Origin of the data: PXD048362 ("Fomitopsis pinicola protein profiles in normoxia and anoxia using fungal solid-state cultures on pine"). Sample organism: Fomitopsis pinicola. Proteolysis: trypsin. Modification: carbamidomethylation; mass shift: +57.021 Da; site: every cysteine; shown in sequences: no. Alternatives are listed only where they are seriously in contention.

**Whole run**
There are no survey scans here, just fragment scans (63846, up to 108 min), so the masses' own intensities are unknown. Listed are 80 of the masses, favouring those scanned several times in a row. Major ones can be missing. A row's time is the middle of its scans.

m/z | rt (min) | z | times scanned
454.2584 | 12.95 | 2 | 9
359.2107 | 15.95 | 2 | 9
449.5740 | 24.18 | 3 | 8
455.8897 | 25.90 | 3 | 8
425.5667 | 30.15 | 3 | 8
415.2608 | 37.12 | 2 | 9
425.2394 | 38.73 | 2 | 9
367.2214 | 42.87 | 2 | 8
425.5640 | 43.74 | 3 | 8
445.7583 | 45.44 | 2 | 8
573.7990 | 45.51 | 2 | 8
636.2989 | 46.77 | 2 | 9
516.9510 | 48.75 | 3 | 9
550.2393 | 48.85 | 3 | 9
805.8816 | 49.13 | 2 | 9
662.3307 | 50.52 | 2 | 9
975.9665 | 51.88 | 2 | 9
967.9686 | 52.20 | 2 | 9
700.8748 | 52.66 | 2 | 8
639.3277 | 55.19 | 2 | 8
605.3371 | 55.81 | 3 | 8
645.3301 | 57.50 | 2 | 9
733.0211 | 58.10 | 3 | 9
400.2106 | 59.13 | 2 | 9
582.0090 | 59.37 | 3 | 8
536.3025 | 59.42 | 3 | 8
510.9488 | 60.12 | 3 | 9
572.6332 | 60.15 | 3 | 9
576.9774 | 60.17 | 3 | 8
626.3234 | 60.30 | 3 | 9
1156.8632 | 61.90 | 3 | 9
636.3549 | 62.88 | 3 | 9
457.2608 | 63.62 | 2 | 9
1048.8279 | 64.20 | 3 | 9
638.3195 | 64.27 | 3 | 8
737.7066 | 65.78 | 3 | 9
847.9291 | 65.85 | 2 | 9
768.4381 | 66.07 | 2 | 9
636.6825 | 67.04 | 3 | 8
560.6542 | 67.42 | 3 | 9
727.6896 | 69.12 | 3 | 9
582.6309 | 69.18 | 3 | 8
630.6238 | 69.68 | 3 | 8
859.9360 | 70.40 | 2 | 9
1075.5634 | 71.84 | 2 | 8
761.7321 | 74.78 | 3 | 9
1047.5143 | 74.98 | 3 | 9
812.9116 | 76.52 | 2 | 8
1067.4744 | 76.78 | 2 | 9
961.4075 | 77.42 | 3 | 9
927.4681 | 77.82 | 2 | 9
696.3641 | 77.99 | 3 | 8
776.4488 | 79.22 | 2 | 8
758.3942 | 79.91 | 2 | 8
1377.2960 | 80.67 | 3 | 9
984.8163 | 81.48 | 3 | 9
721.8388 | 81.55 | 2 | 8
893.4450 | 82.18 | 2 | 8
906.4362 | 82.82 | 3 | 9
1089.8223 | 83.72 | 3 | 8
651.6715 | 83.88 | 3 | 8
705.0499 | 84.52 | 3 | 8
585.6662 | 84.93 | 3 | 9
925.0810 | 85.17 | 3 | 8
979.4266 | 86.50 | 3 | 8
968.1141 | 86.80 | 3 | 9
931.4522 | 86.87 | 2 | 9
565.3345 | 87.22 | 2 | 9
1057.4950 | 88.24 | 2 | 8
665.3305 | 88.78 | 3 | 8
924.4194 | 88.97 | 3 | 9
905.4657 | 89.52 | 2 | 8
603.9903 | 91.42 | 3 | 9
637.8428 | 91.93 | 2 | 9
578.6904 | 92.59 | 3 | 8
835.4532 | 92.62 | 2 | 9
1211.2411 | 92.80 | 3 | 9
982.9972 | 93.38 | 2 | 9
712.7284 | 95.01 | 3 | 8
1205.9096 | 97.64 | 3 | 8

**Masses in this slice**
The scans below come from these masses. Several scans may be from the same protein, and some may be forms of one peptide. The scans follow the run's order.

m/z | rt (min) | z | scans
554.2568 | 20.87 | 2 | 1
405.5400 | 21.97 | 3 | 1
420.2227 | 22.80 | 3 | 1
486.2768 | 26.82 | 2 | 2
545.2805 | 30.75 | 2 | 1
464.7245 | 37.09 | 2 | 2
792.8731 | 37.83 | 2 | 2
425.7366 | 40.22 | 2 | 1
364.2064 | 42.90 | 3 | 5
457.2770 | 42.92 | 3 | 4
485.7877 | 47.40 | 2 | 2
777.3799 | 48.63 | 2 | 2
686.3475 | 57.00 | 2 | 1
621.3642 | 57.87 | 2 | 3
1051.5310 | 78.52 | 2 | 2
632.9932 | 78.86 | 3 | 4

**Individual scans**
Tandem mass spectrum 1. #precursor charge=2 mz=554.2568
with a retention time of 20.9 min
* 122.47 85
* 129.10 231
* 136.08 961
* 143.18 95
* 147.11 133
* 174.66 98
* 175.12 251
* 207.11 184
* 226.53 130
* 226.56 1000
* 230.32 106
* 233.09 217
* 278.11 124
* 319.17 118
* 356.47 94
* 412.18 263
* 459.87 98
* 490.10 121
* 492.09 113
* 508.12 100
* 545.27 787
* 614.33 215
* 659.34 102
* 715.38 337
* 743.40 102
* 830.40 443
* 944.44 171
Possible identities:
#1 YNDGIPEGSR - 99%
Assigned peaks:
* 122.47 85 n/a
* 129.10 231 n/a
* 136.08 961 imm(Y)
* 143.18 95 n/a
* 147.11 133 n/a
* 174.66 98 n/a
* 175.12 251 y_1
* 207.11 184 n/a
* 226.53 130 n/a
* 226.56 1000 n/a
* 230.32 106 n/a
* 233.09 217 n/a
* 278.11 124 b_2
* 319.17 118 y_3
* 356.47 94 n/a
* 412.18 263 n/a
* 459.87 98 n/a
* 490.10 121 n/a
* 492.09 113 n/a
* 508.12 100 n/a
* 545.27 787 y_5
* 614.33 215 n/a
* 659.34 102 n/a
* 715.38 337 y_7
* 743.40 102 n/a
* 830.40 443 y_8
* 944.44 171 y_9

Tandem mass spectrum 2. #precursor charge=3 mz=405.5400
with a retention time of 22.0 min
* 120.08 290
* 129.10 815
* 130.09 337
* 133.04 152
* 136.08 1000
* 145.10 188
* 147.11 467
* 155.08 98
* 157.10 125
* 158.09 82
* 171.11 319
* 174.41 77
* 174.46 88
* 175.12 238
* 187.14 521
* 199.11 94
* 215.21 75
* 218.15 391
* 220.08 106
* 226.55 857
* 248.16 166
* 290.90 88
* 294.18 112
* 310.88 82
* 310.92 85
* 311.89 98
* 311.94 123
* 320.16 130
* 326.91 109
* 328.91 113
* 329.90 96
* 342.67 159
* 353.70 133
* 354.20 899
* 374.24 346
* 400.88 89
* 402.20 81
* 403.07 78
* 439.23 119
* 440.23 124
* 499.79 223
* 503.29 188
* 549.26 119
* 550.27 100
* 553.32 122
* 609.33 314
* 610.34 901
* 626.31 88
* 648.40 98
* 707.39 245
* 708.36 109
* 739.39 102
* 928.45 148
Possible identities:
#1 ASKDFYEGVAK - 99%
Assigned peaks:
* 120.08 290 imm(F)
* 129.10 815 y_1-H2O
* 130.09 337 y_1-NH3
* 133.04 152 n/a
* 136.08 1000 imm(Y)
* 145.10 188 n/a
* 147.11 467 y_1
* 155.08 98 n/a
* 157.10 125 n/a
* 158.09 82 n/a
* 171.11 319 n/a
* 174.41 77 n/a
* 174.46 88 n/a
* 175.12 238 n/a
* 187.14 521 n/a
* 199.11 94 n/a
* 215.21 75 n/a
* 218.15 391 y_2
* 220.08 106 n/a
* 226.55 857 n/a
* 248.16 166 n/a
* 290.90 88 n/a
* 294.18 112 n/a
* 310.88 82 n/a
* 310.92 85 n/a
* 311.89 98 n/a
* 311.94 123 n/a
* 320.16 130 n/a
* 326.91 109 n/a
* 328.91 113 n/a
* 329.90 96 n/a
* 342.67 159 n/a
* 353.70 133 n/a
* 354.20 899 n/a
* 374.24 346 y_4
* 400.88 89 n/a
* 402.20 81 b_4
* 403.07 78 n/a
* 439.23 119 n/a
* 440.23 124 n/a
* 499.79 223 n/a
* 503.29 188 y_5
* 549.26 119 b_5
* 550.27 100 n/a
* 553.32 122 n/a
* 609.33 314 n/a
* 610.34 901 n/a
* 626.31 88 n/a
* 648.40 98 n/a
* 707.39 245 n/a
* 708.36 109 n/a
* 739.39 102 n/a
* 928.45 148 y_8

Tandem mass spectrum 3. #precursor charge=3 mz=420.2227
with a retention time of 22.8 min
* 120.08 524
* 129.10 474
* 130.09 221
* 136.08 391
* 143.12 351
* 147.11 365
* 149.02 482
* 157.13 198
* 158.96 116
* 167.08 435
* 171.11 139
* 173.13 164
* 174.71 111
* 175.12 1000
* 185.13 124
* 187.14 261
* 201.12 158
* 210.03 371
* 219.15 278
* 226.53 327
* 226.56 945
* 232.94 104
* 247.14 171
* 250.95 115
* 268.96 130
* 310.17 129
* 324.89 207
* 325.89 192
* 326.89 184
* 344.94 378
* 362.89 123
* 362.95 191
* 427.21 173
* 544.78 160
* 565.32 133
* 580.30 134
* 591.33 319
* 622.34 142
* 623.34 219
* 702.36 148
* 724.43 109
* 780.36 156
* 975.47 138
Possible identities:
#1 VALDSAFKHDR - 99%
Assigned peaks:
* 120.08 524 imm(F)
* 129.10 474 n/a
* 130.09 221 n/a
* 136.08 391 n/a
* 143.12 351 a_2
* 147.11 365 n/a
* 149.02 482 n/a
* 157.13 198 n/a
* 158.96 116 n/a
* 167.08 435 n/a
* 171.11 139 b_2
* 173.13 164 n/a
* 174.71 111 n/a
* 175.12 1000 y_1
* 185.13 124 n/a
* 187.14 261 n/a
* 201.12 158 n/a
* 210.03 371 n/a
* 219.15 278 n/a
* 226.53 327 n/a
* 226.56 945 n/a
* 232.94 104 n/a
* 247.14 171 n/a
* 250.95 115 n/a
* 268.96 130 n/a
* 310.17 129 n/a
* 324.89 207 n/a
* 325.89 192 n/a
* 326.89 184 n/a
* 344.94 378 n/a
* 362.89 123 n/a
* 362.95 191 n/a
* 427.21 173 y_3
* 544.78 160 y_9++
* 565.32 133 n/a
* 580.30 134 y_10++
* 591.33 319 n/a
* 622.34 142 n/a
* 623.34 219 n/a
* 702.36 148 y_5
* 724.43 109 n/a
* 780.36 156 n/a
* 975.47 138 y_8

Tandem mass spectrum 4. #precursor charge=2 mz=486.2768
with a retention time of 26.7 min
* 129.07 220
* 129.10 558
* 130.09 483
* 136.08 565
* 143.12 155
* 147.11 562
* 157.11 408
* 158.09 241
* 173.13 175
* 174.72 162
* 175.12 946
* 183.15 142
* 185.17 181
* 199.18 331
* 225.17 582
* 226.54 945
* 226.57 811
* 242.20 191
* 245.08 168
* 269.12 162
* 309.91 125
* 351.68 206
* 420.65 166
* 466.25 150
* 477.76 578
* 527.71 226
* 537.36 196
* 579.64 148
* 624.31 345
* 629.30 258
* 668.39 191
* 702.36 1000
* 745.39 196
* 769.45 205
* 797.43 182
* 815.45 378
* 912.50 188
Possible identities:
#1 RIPGLMER - 98%
Assigned peaks:
* 129.07 220 n/a
* 129.10 558 n/a
* 130.09 483 n/a
* 136.08 565 n/a
* 143.12 155 n/a
* 147.11 562 n/a
* 157.11 408 y_1-H2O
* 158.09 241 y_1-NH3
* 173.13 175 n/a
* 174.72 162 n/a
* 175.12 946 y_1
* 183.15 142 n/a
* 185.17 181 n/a
* 199.18 331 n/a
* 225.17 582 n/a
* 226.54 945 n/a
* 226.57 811 n/a
* 242.20 191 a_2
* 245.08 168 n/a
* 269.12 162 n/a
* 309.91 125 n/a
* 351.68 206 y_6++
* 420.65 166 n/a
* 466.25 150 n/a
* 477.76 578 precursor-NH3++
* 527.71 226 n/a
* 537.36 196 b_5
* 579.64 148 n/a
* 624.31 345 n/a
* 629.30 258 n/a
* 668.39 191 b_6
* 702.36 1000 y_6
* 745.39 196 n/a
* 769.45 205 n/a
* 797.43 182 b_7
* 815.45 378 y_7
* 912.50 188 n/a

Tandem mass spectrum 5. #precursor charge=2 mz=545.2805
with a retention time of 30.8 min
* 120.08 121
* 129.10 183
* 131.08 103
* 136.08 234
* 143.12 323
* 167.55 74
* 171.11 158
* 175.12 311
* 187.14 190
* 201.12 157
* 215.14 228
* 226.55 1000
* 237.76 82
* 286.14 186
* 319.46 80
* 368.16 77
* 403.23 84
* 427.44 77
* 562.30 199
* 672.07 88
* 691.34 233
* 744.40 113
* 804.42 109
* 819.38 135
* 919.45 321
Possible identities:
#1 AVDLESAASAR - 99%
Assigned peaks:
* 120.08 121 n/a
* 129.10 183 n/a
* 131.08 103 n/a
* 136.08 234 n/a
* 143.12 323 a_2
* 167.55 74 n/a
* 171.11 158 b_2
* 175.12 311 y_1
* 187.14 190 n/a
* 201.12 157 n/a
* 215.14 228 n/a
* 226.55 1000 n/a
* 237.76 82 n/a
* 286.14 186 b_3
* 319.46 80 n/a
* 368.16 77 n/a
* 403.23 84 n/a
* 427.44 77 n/a
* 562.30 199 y_6
* 672.07 88 n/a
* 691.34 233 y_7
* 744.40 113 n/a
* 804.42 109 y_8
* 819.38 135 n/a
* 919.45 321 y_9

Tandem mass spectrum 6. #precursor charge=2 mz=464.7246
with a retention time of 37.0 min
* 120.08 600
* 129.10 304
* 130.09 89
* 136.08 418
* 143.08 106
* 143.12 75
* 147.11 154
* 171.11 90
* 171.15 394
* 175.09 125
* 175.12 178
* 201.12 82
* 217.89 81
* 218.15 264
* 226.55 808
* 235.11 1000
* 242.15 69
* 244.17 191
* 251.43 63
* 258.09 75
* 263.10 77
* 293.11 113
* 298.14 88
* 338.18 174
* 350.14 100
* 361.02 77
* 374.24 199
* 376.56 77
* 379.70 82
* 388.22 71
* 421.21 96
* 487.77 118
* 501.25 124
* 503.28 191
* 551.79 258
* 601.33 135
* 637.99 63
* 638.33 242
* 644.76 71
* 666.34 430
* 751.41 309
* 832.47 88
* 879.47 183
Relative to scan 2, the neutral mass is about 286.16 Da lighter. Shared peaks include that scan's y_1, y_2, y_4 and y_5.
Possible identities:
#1 DFYEGVAK - 99%
Assigned peaks:
* 120.08 600 imm(F)
* 129.10 304 y_1-H2O
* 130.09 89 y_1-NH3
* 136.08 418 imm(Y)
* 143.08 106 n/a
* 143.12 75 n/a
* 147.11 154 y_1
* 171.11 90 internal VA
* 171.15 394 n/a
* 175.09 125 n/a
* 175.12 178 n/a
* 201.12 82 y_2-NH3
* 217.89 81 n/a
* 218.15 264 y_2
* 226.55 808 n/a
* 235.11 1000 a_2
* 242.15 69 n/a
* 244.17 191 n/a
* 251.43 63 n/a
* 258.09 75 n/a
* 263.10 77 b_2
* 293.11 113 internal YE
* 298.14 88 n/a
* 338.18 174 n/a
* 350.14 100 internal YEG
* 361.02 77 n/a
* 374.24 199 y_4
* 376.56 77 n/a
* 379.70 82 n/a
* 388.22 71 n/a
* 421.21 96 n/a
* 487.77 118 n/a
* 501.25 124 n/a
* 503.28 191 y_5
* 551.79 258 n/a
* 601.33 135 n/a
* 637.99 63 n/a
* 638.33 242 n/a
* 644.76 71 n/a
* 666.34 430 y_6
* 751.41 309 n/a
* 832.47 88 n/a
* 879.47 183 n/a

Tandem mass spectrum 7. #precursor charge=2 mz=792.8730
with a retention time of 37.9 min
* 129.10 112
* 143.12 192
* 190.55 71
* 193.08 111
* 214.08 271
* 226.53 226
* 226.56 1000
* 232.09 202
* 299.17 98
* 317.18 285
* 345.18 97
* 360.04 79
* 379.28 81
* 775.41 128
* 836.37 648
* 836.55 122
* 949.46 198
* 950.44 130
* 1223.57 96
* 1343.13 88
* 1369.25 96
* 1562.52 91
Possible identities:
#1 SSGIQYLPKDESSSS - 90%
Assigned peaks:
* 129.10 112 n/a
* 143.12 192 n/a
* 190.55 71 n/a
* 193.08 111 y_2
* 214.08 271 b_3-H2O
* 226.53 226 n/a
* 226.56 1000 n/a
* 232.09 202 b_3
* 299.17 98 internal GIQ
* 317.18 285 a_4
* 345.18 97 b_4
* 360.04 79 n/a
* 379.28 81 n/a
* 775.41 128 n/a
* 836.37 648 y_8
* 836.55 122 n/a
* 949.46 198 y_9
* 950.44 130 n/a
* 1223.57 96 n/a
* 1343.13 88 n/a
* 1369.25 96 n/a
* 1562.52 91 n/a

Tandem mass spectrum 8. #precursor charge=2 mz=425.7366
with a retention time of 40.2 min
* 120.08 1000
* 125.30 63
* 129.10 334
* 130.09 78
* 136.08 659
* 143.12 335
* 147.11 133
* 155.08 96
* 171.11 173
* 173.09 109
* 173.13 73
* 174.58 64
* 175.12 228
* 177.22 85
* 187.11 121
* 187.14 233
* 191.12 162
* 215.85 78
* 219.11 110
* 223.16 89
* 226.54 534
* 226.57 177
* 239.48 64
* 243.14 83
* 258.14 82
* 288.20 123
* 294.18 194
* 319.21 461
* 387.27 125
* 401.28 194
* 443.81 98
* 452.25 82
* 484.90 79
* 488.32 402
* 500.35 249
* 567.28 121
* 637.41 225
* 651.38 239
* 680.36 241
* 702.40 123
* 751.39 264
Relative to scan 3, this peptide measures about 408.19 Da lighter. Shared peaks include that scan's b_2. Shifted by that mass: that scan's y_5 to 294.18 (y_2 here), y_8 to 567.28 (y_5 here).
Possible identities:
#1 VALDSAFK - 95%
Assigned peaks:
* 120.08 1000 imm(F)
* 125.30 63 n/a
* 129.10 334 y_1-H2O
* 130.09 78 y_1-NH3
* 136.08 659 n/a
* 143.12 335 a_2
* 147.11 133 y_1
* 155.08 96 n/a
* 171.11 173 b_2
* 173.09 109 n/a
* 173.13 73 n/a
* 174.58 64 n/a
* 175.12 228 n/a
* 177.22 85 n/a
* 187.11 121 n/a
* 187.14 233 n/a
* 191.12 162 n/a
* 215.85 78 n/a
* 219.11 110 n/a
* 223.16 89 n/a
* 226.54 534 n/a
* 226.57 177 n/a
* 239.48 64 n/a
* 243.14 83 n/a
* 258.14 82 n/a
* 288.20 123 n/a
* 294.18 194 y_2
* 319.21 461 n/a
* 387.27 125 n/a
* 401.28 194 n/a
* 443.81 98 n/a
* 452.25 82 y_4
* 484.90 79 n/a
* 488.32 402 n/a
* 500.35 249 n/a
* 567.28 121 y_5
* 637.41 225 n/a
* 651.38 239 n/a
* 680.36 241 y_6
* 702.40 123 n/a
* 751.39 264 y_7

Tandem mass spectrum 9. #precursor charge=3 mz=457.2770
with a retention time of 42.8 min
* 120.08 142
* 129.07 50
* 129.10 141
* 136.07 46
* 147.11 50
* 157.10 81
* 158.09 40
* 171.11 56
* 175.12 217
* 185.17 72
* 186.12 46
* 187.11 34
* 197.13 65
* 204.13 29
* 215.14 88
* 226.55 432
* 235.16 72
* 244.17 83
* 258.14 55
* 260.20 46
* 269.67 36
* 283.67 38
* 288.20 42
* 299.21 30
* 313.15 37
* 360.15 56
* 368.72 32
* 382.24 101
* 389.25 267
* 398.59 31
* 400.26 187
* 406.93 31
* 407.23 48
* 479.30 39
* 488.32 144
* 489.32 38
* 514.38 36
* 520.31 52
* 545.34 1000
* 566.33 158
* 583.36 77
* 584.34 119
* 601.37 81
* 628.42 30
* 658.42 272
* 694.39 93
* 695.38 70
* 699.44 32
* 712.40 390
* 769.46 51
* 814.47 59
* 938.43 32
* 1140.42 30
Possible identities:
#1 KGLTPSQIGVTLR - 99%
Assigned peaks:
* 120.08 142 n/a
* 129.07 50 n/a
* 129.10 141 internal GV-CO
* 136.07 46 n/a
* 147.11 50 n/a
* 157.10 81 internal GV
* 158.09 40 y_1-NH3
* 171.11 56 internal GL
* 175.12 217 y_1
* 185.17 72 n/a
* 186.12 46 b_2
* 187.11 34 n/a
* 197.13 65 internal LT-H2O
* 204.13 29 n/a
* 215.14 88 internal LT
* 226.55 432 n/a
* 235.16 72 n/a
* 244.17 83 n/a
* 258.14 55 internal GVT
* 260.20 46 n/a
* 269.67 36 n/a
* 283.67 38 b_6-H2O++
* 288.20 42 y_2
* 299.21 30 b_3
* 313.15 37 internal PSQ
* 360.15 56 n/a
* 368.72 32 n/a
* 382.24 101 b_4-H2O
* 389.25 267 y_3
* 398.59 31 n/a
* 400.26 187 b_4
* 406.93 31 n/a
* 407.23 48 n/a
* 479.30 39 b_5-H2O
* 488.32 144 y_4
* 489.32 38 n/a
* 514.38 36 n/a
* 520.31 52 n/a
* 545.34 1000 y_5
* 566.33 158 b_6-H2O
* 583.36 77 n/a
* 584.34 119 b_6
* 601.37 81 n/a
* 628.42 30 n/a
* 658.42 272 y_6
* 694.39 93 b_7-H2O
* 695.38 70 b_7-NH3
* 699.44 32 n/a
* 712.40 390 b_7
* 769.46 51 y_7-NH3
* 814.47 59 n/a
* 938.43 32 n/a
* 1140.42 30 n/a

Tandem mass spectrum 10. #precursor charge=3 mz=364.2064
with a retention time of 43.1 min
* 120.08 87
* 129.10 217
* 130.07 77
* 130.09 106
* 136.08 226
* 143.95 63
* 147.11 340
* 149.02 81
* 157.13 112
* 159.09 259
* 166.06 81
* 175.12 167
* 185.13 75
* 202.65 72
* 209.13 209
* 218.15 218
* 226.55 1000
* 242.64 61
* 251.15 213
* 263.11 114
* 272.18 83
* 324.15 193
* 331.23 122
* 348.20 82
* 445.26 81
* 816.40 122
Possible identities:
#1 LHPPEWLAK - 99%
Assigned peaks:
* 120.08 87 n/a
* 129.10 217 y_1-H2O
* 130.07 77 n/a
* 130.09 106 y_1-NH3
* 136.08 226 n/a
* 143.95 63 n/a
* 147.11 340 y_1
* 149.02 81 n/a
* 157.13 112 n/a
* 159.09 259 imm(W)
* 166.06 81 n/a
* 175.12 167 n/a
* 185.13 75 n/a
* 202.65 72 n/a
* 209.13 209 n/a
* 218.15 218 y_2
* 226.55 1000 n/a
* 242.64 61 n/a
* 251.15 213 b_2
* 263.11 114 n/a
* 272.18 83 n/a
* 324.15 193 internal PPE
* 331.23 122 y_3
* 348.20 82 b_3
* 445.26 81 b_4
* 816.40 122 n/a

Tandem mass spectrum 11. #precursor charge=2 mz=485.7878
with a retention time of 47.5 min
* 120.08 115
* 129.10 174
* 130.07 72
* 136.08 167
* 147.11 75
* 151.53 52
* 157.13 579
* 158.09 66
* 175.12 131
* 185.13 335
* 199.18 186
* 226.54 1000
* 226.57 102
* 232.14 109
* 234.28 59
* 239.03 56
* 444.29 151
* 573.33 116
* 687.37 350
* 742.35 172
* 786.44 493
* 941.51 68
Possible identities:
#1 AIVNELVGR - 99%
Assigned peaks:
* 120.08 115 n/a
* 129.10 174 n/a
* 130.07 72 n/a
* 136.08 167 n/a
* 147.11 75 n/a
* 151.53 52 n/a
* 157.13 579 a_2
* 158.09 66 y_1-NH3
* 175.12 131 y_1
* 185.13 335 b_2
* 199.18 186 n/a
* 226.54 1000 n/a
* 226.57 102 n/a
* 232.14 109 y_2
* 234.28 59 n/a
* 239.03 56 n/a
* 444.29 151 y_4
* 573.33 116 y_5
* 687.37 350 y_6
* 742.35 172 n/a
* 786.44 493 y_7
* 941.51 68 n/a

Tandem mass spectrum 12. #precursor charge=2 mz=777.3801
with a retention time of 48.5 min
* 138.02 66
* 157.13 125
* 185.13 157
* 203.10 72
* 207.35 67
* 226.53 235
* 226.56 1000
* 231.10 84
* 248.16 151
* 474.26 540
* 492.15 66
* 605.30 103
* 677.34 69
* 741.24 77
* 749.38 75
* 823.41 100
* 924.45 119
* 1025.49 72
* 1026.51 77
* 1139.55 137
Possible identities:
#1 IATENTTFAMPETK - 99%
Assigned peaks:
* 138.02 66 n/a
* 157.13 125 a_2
* 185.13 157 b_2
* 203.10 72 internal TT
* 207.35 67 n/a
* 226.53 235 n/a
* 226.56 1000 n/a
* 231.10 84 internal TE
* 248.16 151 y_2
* 474.26 540 y_4
* 492.15 66 n/a
* 605.30 103 y_5
* 677.34 69 n/a
* 741.24 77 n/a
* 749.38 75 n/a
* 823.41 100 y_7
* 924.45 119 y_8
* 1025.49 72 y_9
* 1026.51 77 n/a
* 1139.55 137 y_10

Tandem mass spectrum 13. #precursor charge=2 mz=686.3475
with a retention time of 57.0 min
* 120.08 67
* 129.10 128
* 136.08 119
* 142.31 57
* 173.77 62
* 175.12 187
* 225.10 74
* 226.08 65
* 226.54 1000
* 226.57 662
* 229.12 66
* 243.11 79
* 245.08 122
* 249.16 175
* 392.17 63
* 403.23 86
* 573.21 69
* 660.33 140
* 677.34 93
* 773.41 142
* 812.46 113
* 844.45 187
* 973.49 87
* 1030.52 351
Possible identities:
#1 QNVGEAIAADIDR - 99%
Assigned peaks:
* 120.08 67 n/a
* 129.10 128 n/a
* 136.08 119 n/a
* 142.31 57 n/a
* 173.77 62 n/a
* 175.12 187 y_1
* 225.10 74 b_2-H2O
* 226.08 65 b_2-NH3
* 226.54 1000 n/a
* 226.57 662 n/a
* 229.12 66 n/a
* 243.11 79 b_2
* 245.08 122 n/a
* 249.16 175 n/a
* 392.17 63 n/a
* 403.23 86 y_3
* 573.21 69 n/a
* 660.33 140 y_6
* 677.34 93 precursor-H2O++
* 773.41 142 y_7
* 812.46 113 n/a
* 844.45 187 y_8
* 973.49 87 y_9
* 1030.52 351 y_10

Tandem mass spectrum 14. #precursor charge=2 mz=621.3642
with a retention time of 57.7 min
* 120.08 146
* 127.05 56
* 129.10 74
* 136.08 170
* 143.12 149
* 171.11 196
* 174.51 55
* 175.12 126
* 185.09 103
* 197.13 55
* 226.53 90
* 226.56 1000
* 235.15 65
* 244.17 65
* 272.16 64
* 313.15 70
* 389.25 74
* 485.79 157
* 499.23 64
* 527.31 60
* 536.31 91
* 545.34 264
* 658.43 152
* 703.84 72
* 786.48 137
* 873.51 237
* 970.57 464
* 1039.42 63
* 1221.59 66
Compared with scan 9, the neutral mass is about 128.10 Da lighter. The peaks in common include that scan's y_1, y_3, y_5 and y_6. Moved by the same mass: scan 9's b_3 to 171.11 (b_2 here), b_4 to 272.16 (b_3 here).
Possible identities:
#1 GLTPSQIGVTLR - 99%
Assigned peaks:
* 120.08 146 n/a
* 127.05 56 n/a
* 129.10 74 n/a
* 136.08 170 n/a
* 143.12 149 a_2
* 171.11 196 b_2
* 174.51 55 n/a
* 175.12 126 y_1
* 185.09 103 internal PS
* 197.13 55 n/a
* 226.53 90 n/a
* 226.56 1000 n/a
* 235.15 65 n/a
* 244.17 65 a_3
* 272.16 64 b_3
* 313.15 70 internal PSQ
* 389.25 74 y_3
* 485.79 157 y_9++
* 499.23 64 n/a
* 527.31 60 y_10-H2O++
* 536.31 91 y_10++
* 545.34 264 y_5
* 658.43 152 y_6
* 703.84 72 n/a
* 786.48 137 y_7
* 873.51 237 y_8
* 970.57 464 y_9
* 1039.42 63 n/a
* 1221.59 66 n/a

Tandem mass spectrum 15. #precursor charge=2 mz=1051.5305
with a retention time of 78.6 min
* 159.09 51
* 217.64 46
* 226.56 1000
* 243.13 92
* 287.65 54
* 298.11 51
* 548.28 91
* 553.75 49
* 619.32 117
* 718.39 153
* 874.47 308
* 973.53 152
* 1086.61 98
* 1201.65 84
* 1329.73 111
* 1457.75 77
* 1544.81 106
Possible identities:
#1 IEEWSQQDLVGVVAGTGTGR - 99%
Assigned peaks:
* 159.09 51 imm(W)
* 217.64 46 n/a
* 226.56 1000 n/a
* 243.13 92 b_2
* 287.65 54 n/a
* 298.11 51 n/a
* 548.28 91 y_6
* 553.75 49 n/a
* 619.32 117 y_7
* 718.39 153 y_8
* 874.47 308 y_10
* 973.53 152 y_11
* 1086.61 98 y_12
* 1201.65 84 y_13
* 1329.73 111 y_14
* 1457.75 77 y_15
* 1544.81 106 y_16

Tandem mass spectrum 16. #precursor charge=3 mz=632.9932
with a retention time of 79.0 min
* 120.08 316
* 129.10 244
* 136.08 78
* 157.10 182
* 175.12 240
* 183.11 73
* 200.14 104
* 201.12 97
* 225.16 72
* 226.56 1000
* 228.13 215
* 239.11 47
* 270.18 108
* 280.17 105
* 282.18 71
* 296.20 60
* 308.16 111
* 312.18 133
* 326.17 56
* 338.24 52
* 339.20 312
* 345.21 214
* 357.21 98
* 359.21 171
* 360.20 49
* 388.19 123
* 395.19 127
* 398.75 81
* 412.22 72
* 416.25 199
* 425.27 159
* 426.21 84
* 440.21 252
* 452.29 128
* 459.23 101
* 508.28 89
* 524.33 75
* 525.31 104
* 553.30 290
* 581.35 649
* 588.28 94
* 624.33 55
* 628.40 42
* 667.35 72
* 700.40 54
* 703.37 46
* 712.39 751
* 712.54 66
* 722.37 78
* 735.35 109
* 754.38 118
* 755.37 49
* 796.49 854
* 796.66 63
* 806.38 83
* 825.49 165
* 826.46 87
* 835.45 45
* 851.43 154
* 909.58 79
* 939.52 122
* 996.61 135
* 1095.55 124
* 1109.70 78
Possible identities:
#1 VGFFLHTPFPSSEIYR - 90%
Assigned peaks:
* 120.08 316 imm(F)
* 129.10 244 a_2
* 136.08 78 imm(Y)
* 157.10 182 b_2
* 175.12 240 y_1
* 183.11 73 n/a
* 200.14 104 n/a
* 201.12 97 n/a
* 225.16 72 n/a
* 226.56 1000 n/a
* 228.13 215 n/a
* 239.11 47 n/a
* 270.18 108 n/a
* 280.17 105 n/a
* 282.18 71 n/a
* 296.20 60 n/a
* 308.16 111 n/a
* 312.18 133 n/a
* 326.17 56 n/a
* 338.24 52 n/a
* 339.20 312 n/a
* 345.21 214 n/a
* 357.21 98 n/a
* 359.21 171 n/a
* 360.20 49 n/a
* 388.19 123 n/a
* 395.19 127 n/a
* 398.75 81 n/a
* 412.22 72 n/a
* 416.25 199 n/a
* 425.27 159 n/a
* 426.21 84 y_7++
* 440.21 252 n/a
* 452.29 128 n/a
* 459.23 101 n/a
* 508.28 89 n/a
* 524.33 75 n/a
* 525.31 104 n/a
* 553.30 290 n/a
* 581.35 649 n/a
* 588.28 94 n/a
* 624.33 55 n/a
* 628.40 42 n/a
* 667.35 72 y_5
* 700.40 54 n/a
* 703.37 46 n/a
* 712.39 751 n/a
* 712.54 66 n/a
* 722.37 78 n/a
* 735.35 109 n/a
* 754.38 118 y_6
* 755.37 49 n/a
* 796.49 854 n/a
* 796.66 63 n/a
* 806.38 83 n/a
* 825.49 165 n/a
* 826.46 87 n/a
* 835.45 45 n/a
* 851.43 154 y_7
* 909.58 79 n/a
* 939.52 122 n/a
* 996.61 135 n/a
* 1095.55 124 y_9
* 1109.70 78 n/a
Probably co-isolated: GVLSLPALVAPTK/2 at m/z 633.40, with 270.18: b_3, 345.21: y_3, 357.21: b_4, 416.25: y_4, 796.49: y_8, 909.58: y_9, 996.61: y_10, 1109.70: y_11

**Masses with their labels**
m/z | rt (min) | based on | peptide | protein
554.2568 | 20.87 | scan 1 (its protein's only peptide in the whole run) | YNDGIPEGSR | Voltage-gated potassium channel subunit beta-1 channel subunit beta-1 (A0A165SMP2) (rests on one peptide)
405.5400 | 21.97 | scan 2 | ASKDFYEGVAK | 3-hydroxyisobutyryl-CoA hydrolase (S8FBQ0)
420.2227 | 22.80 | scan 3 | VALDSAFKHDR | 3-hydroxyisobutyryl-CoA hydrolase (S8FBQ0)
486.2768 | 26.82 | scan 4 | RIPGLMER | 3-hydroxyisobutyryl-CoA hydrolase (S8FBQ0)
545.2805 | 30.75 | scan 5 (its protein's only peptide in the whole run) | AVDLESAASAR | CoA-transferase family III (S8EFU4) (rests on one peptide)
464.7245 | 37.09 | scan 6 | DFYEGVAK | 3-hydroxyisobutyryl-CoA hydrolase (S8FBQ0)
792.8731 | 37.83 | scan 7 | SSGIQYLPKDESSSS | ribonuclease T2 (S8EET7)
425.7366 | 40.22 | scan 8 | VALDSAFK | 3-hydroxyisobutyryl-CoA hydrolase (S8FBQ0)
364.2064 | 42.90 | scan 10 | LHPPEWLAK | 3-hydroxyisobutyryl-CoA hydrolase (S8FBQ0)
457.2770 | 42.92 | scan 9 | KGLTPSQIGVTLR | Small ribosomal subunit protein uS15 N-terminal domain-containing protein (S8EG86)
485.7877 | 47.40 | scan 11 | AIVNELVGR | alpha,alpha-trehalose-phosphate synthase (UDP-forming) (S8DS81)
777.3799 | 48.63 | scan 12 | IATENTTFAMPETK | 3-hydroxyisobutyryl-CoA hydrolase (S8FBQ0)
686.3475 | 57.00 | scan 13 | QNVGEAIAADIDR | alpha,alpha-trehalose-phosphate synthase (UDP-forming) (S8DS81)
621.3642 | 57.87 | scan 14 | GLTPSQIGVTLR | Small ribosomal subunit protein uS15 N-terminal domain-containing protein (S8EG86)
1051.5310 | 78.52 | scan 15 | IEEWSQQDLVGVVAGTGTGR | 3-hydroxyisobutyryl-CoA hydrolase (S8FBQ0)
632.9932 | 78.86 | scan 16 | VGFFLHTPFPSSEIYR | alpha,alpha-trehalose-phosphate synthase (UDP-forming) (S8DS81)

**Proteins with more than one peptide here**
- Scans 2, 3, 4, 6, 8, 10, 12 and 15: 8 peptides of 3-hydroxyisobutyryl-CoA hydrolase (FOMPIDRAFT_126076, S8FBQ0, Fomitopsis schrenkii). These scans cover residues 46-65, 133-146, 196-203, 240-250, 323-333 and 377-385 of its 466 residues.
- Scans 9 and 14: 2 peptides of Small ribosomal subunit protein uS15 N-terminal domain-containing protein (FOMPIDRAFT_1022986, S8EG86, Fomitopsis schrenkii). These scans cover residues 43-55 of its 151 residues.
- Scans 11, 13 and 16: 3 peptides of alpha,alpha-trehalose-phosphate synthase (UDP-forming) (FOMPIDRAFT_1025517, S8DS81, Fomitopsis schrenkii). These scans cover residues 185-197, 217-232 and 379-387 of its 570 residues.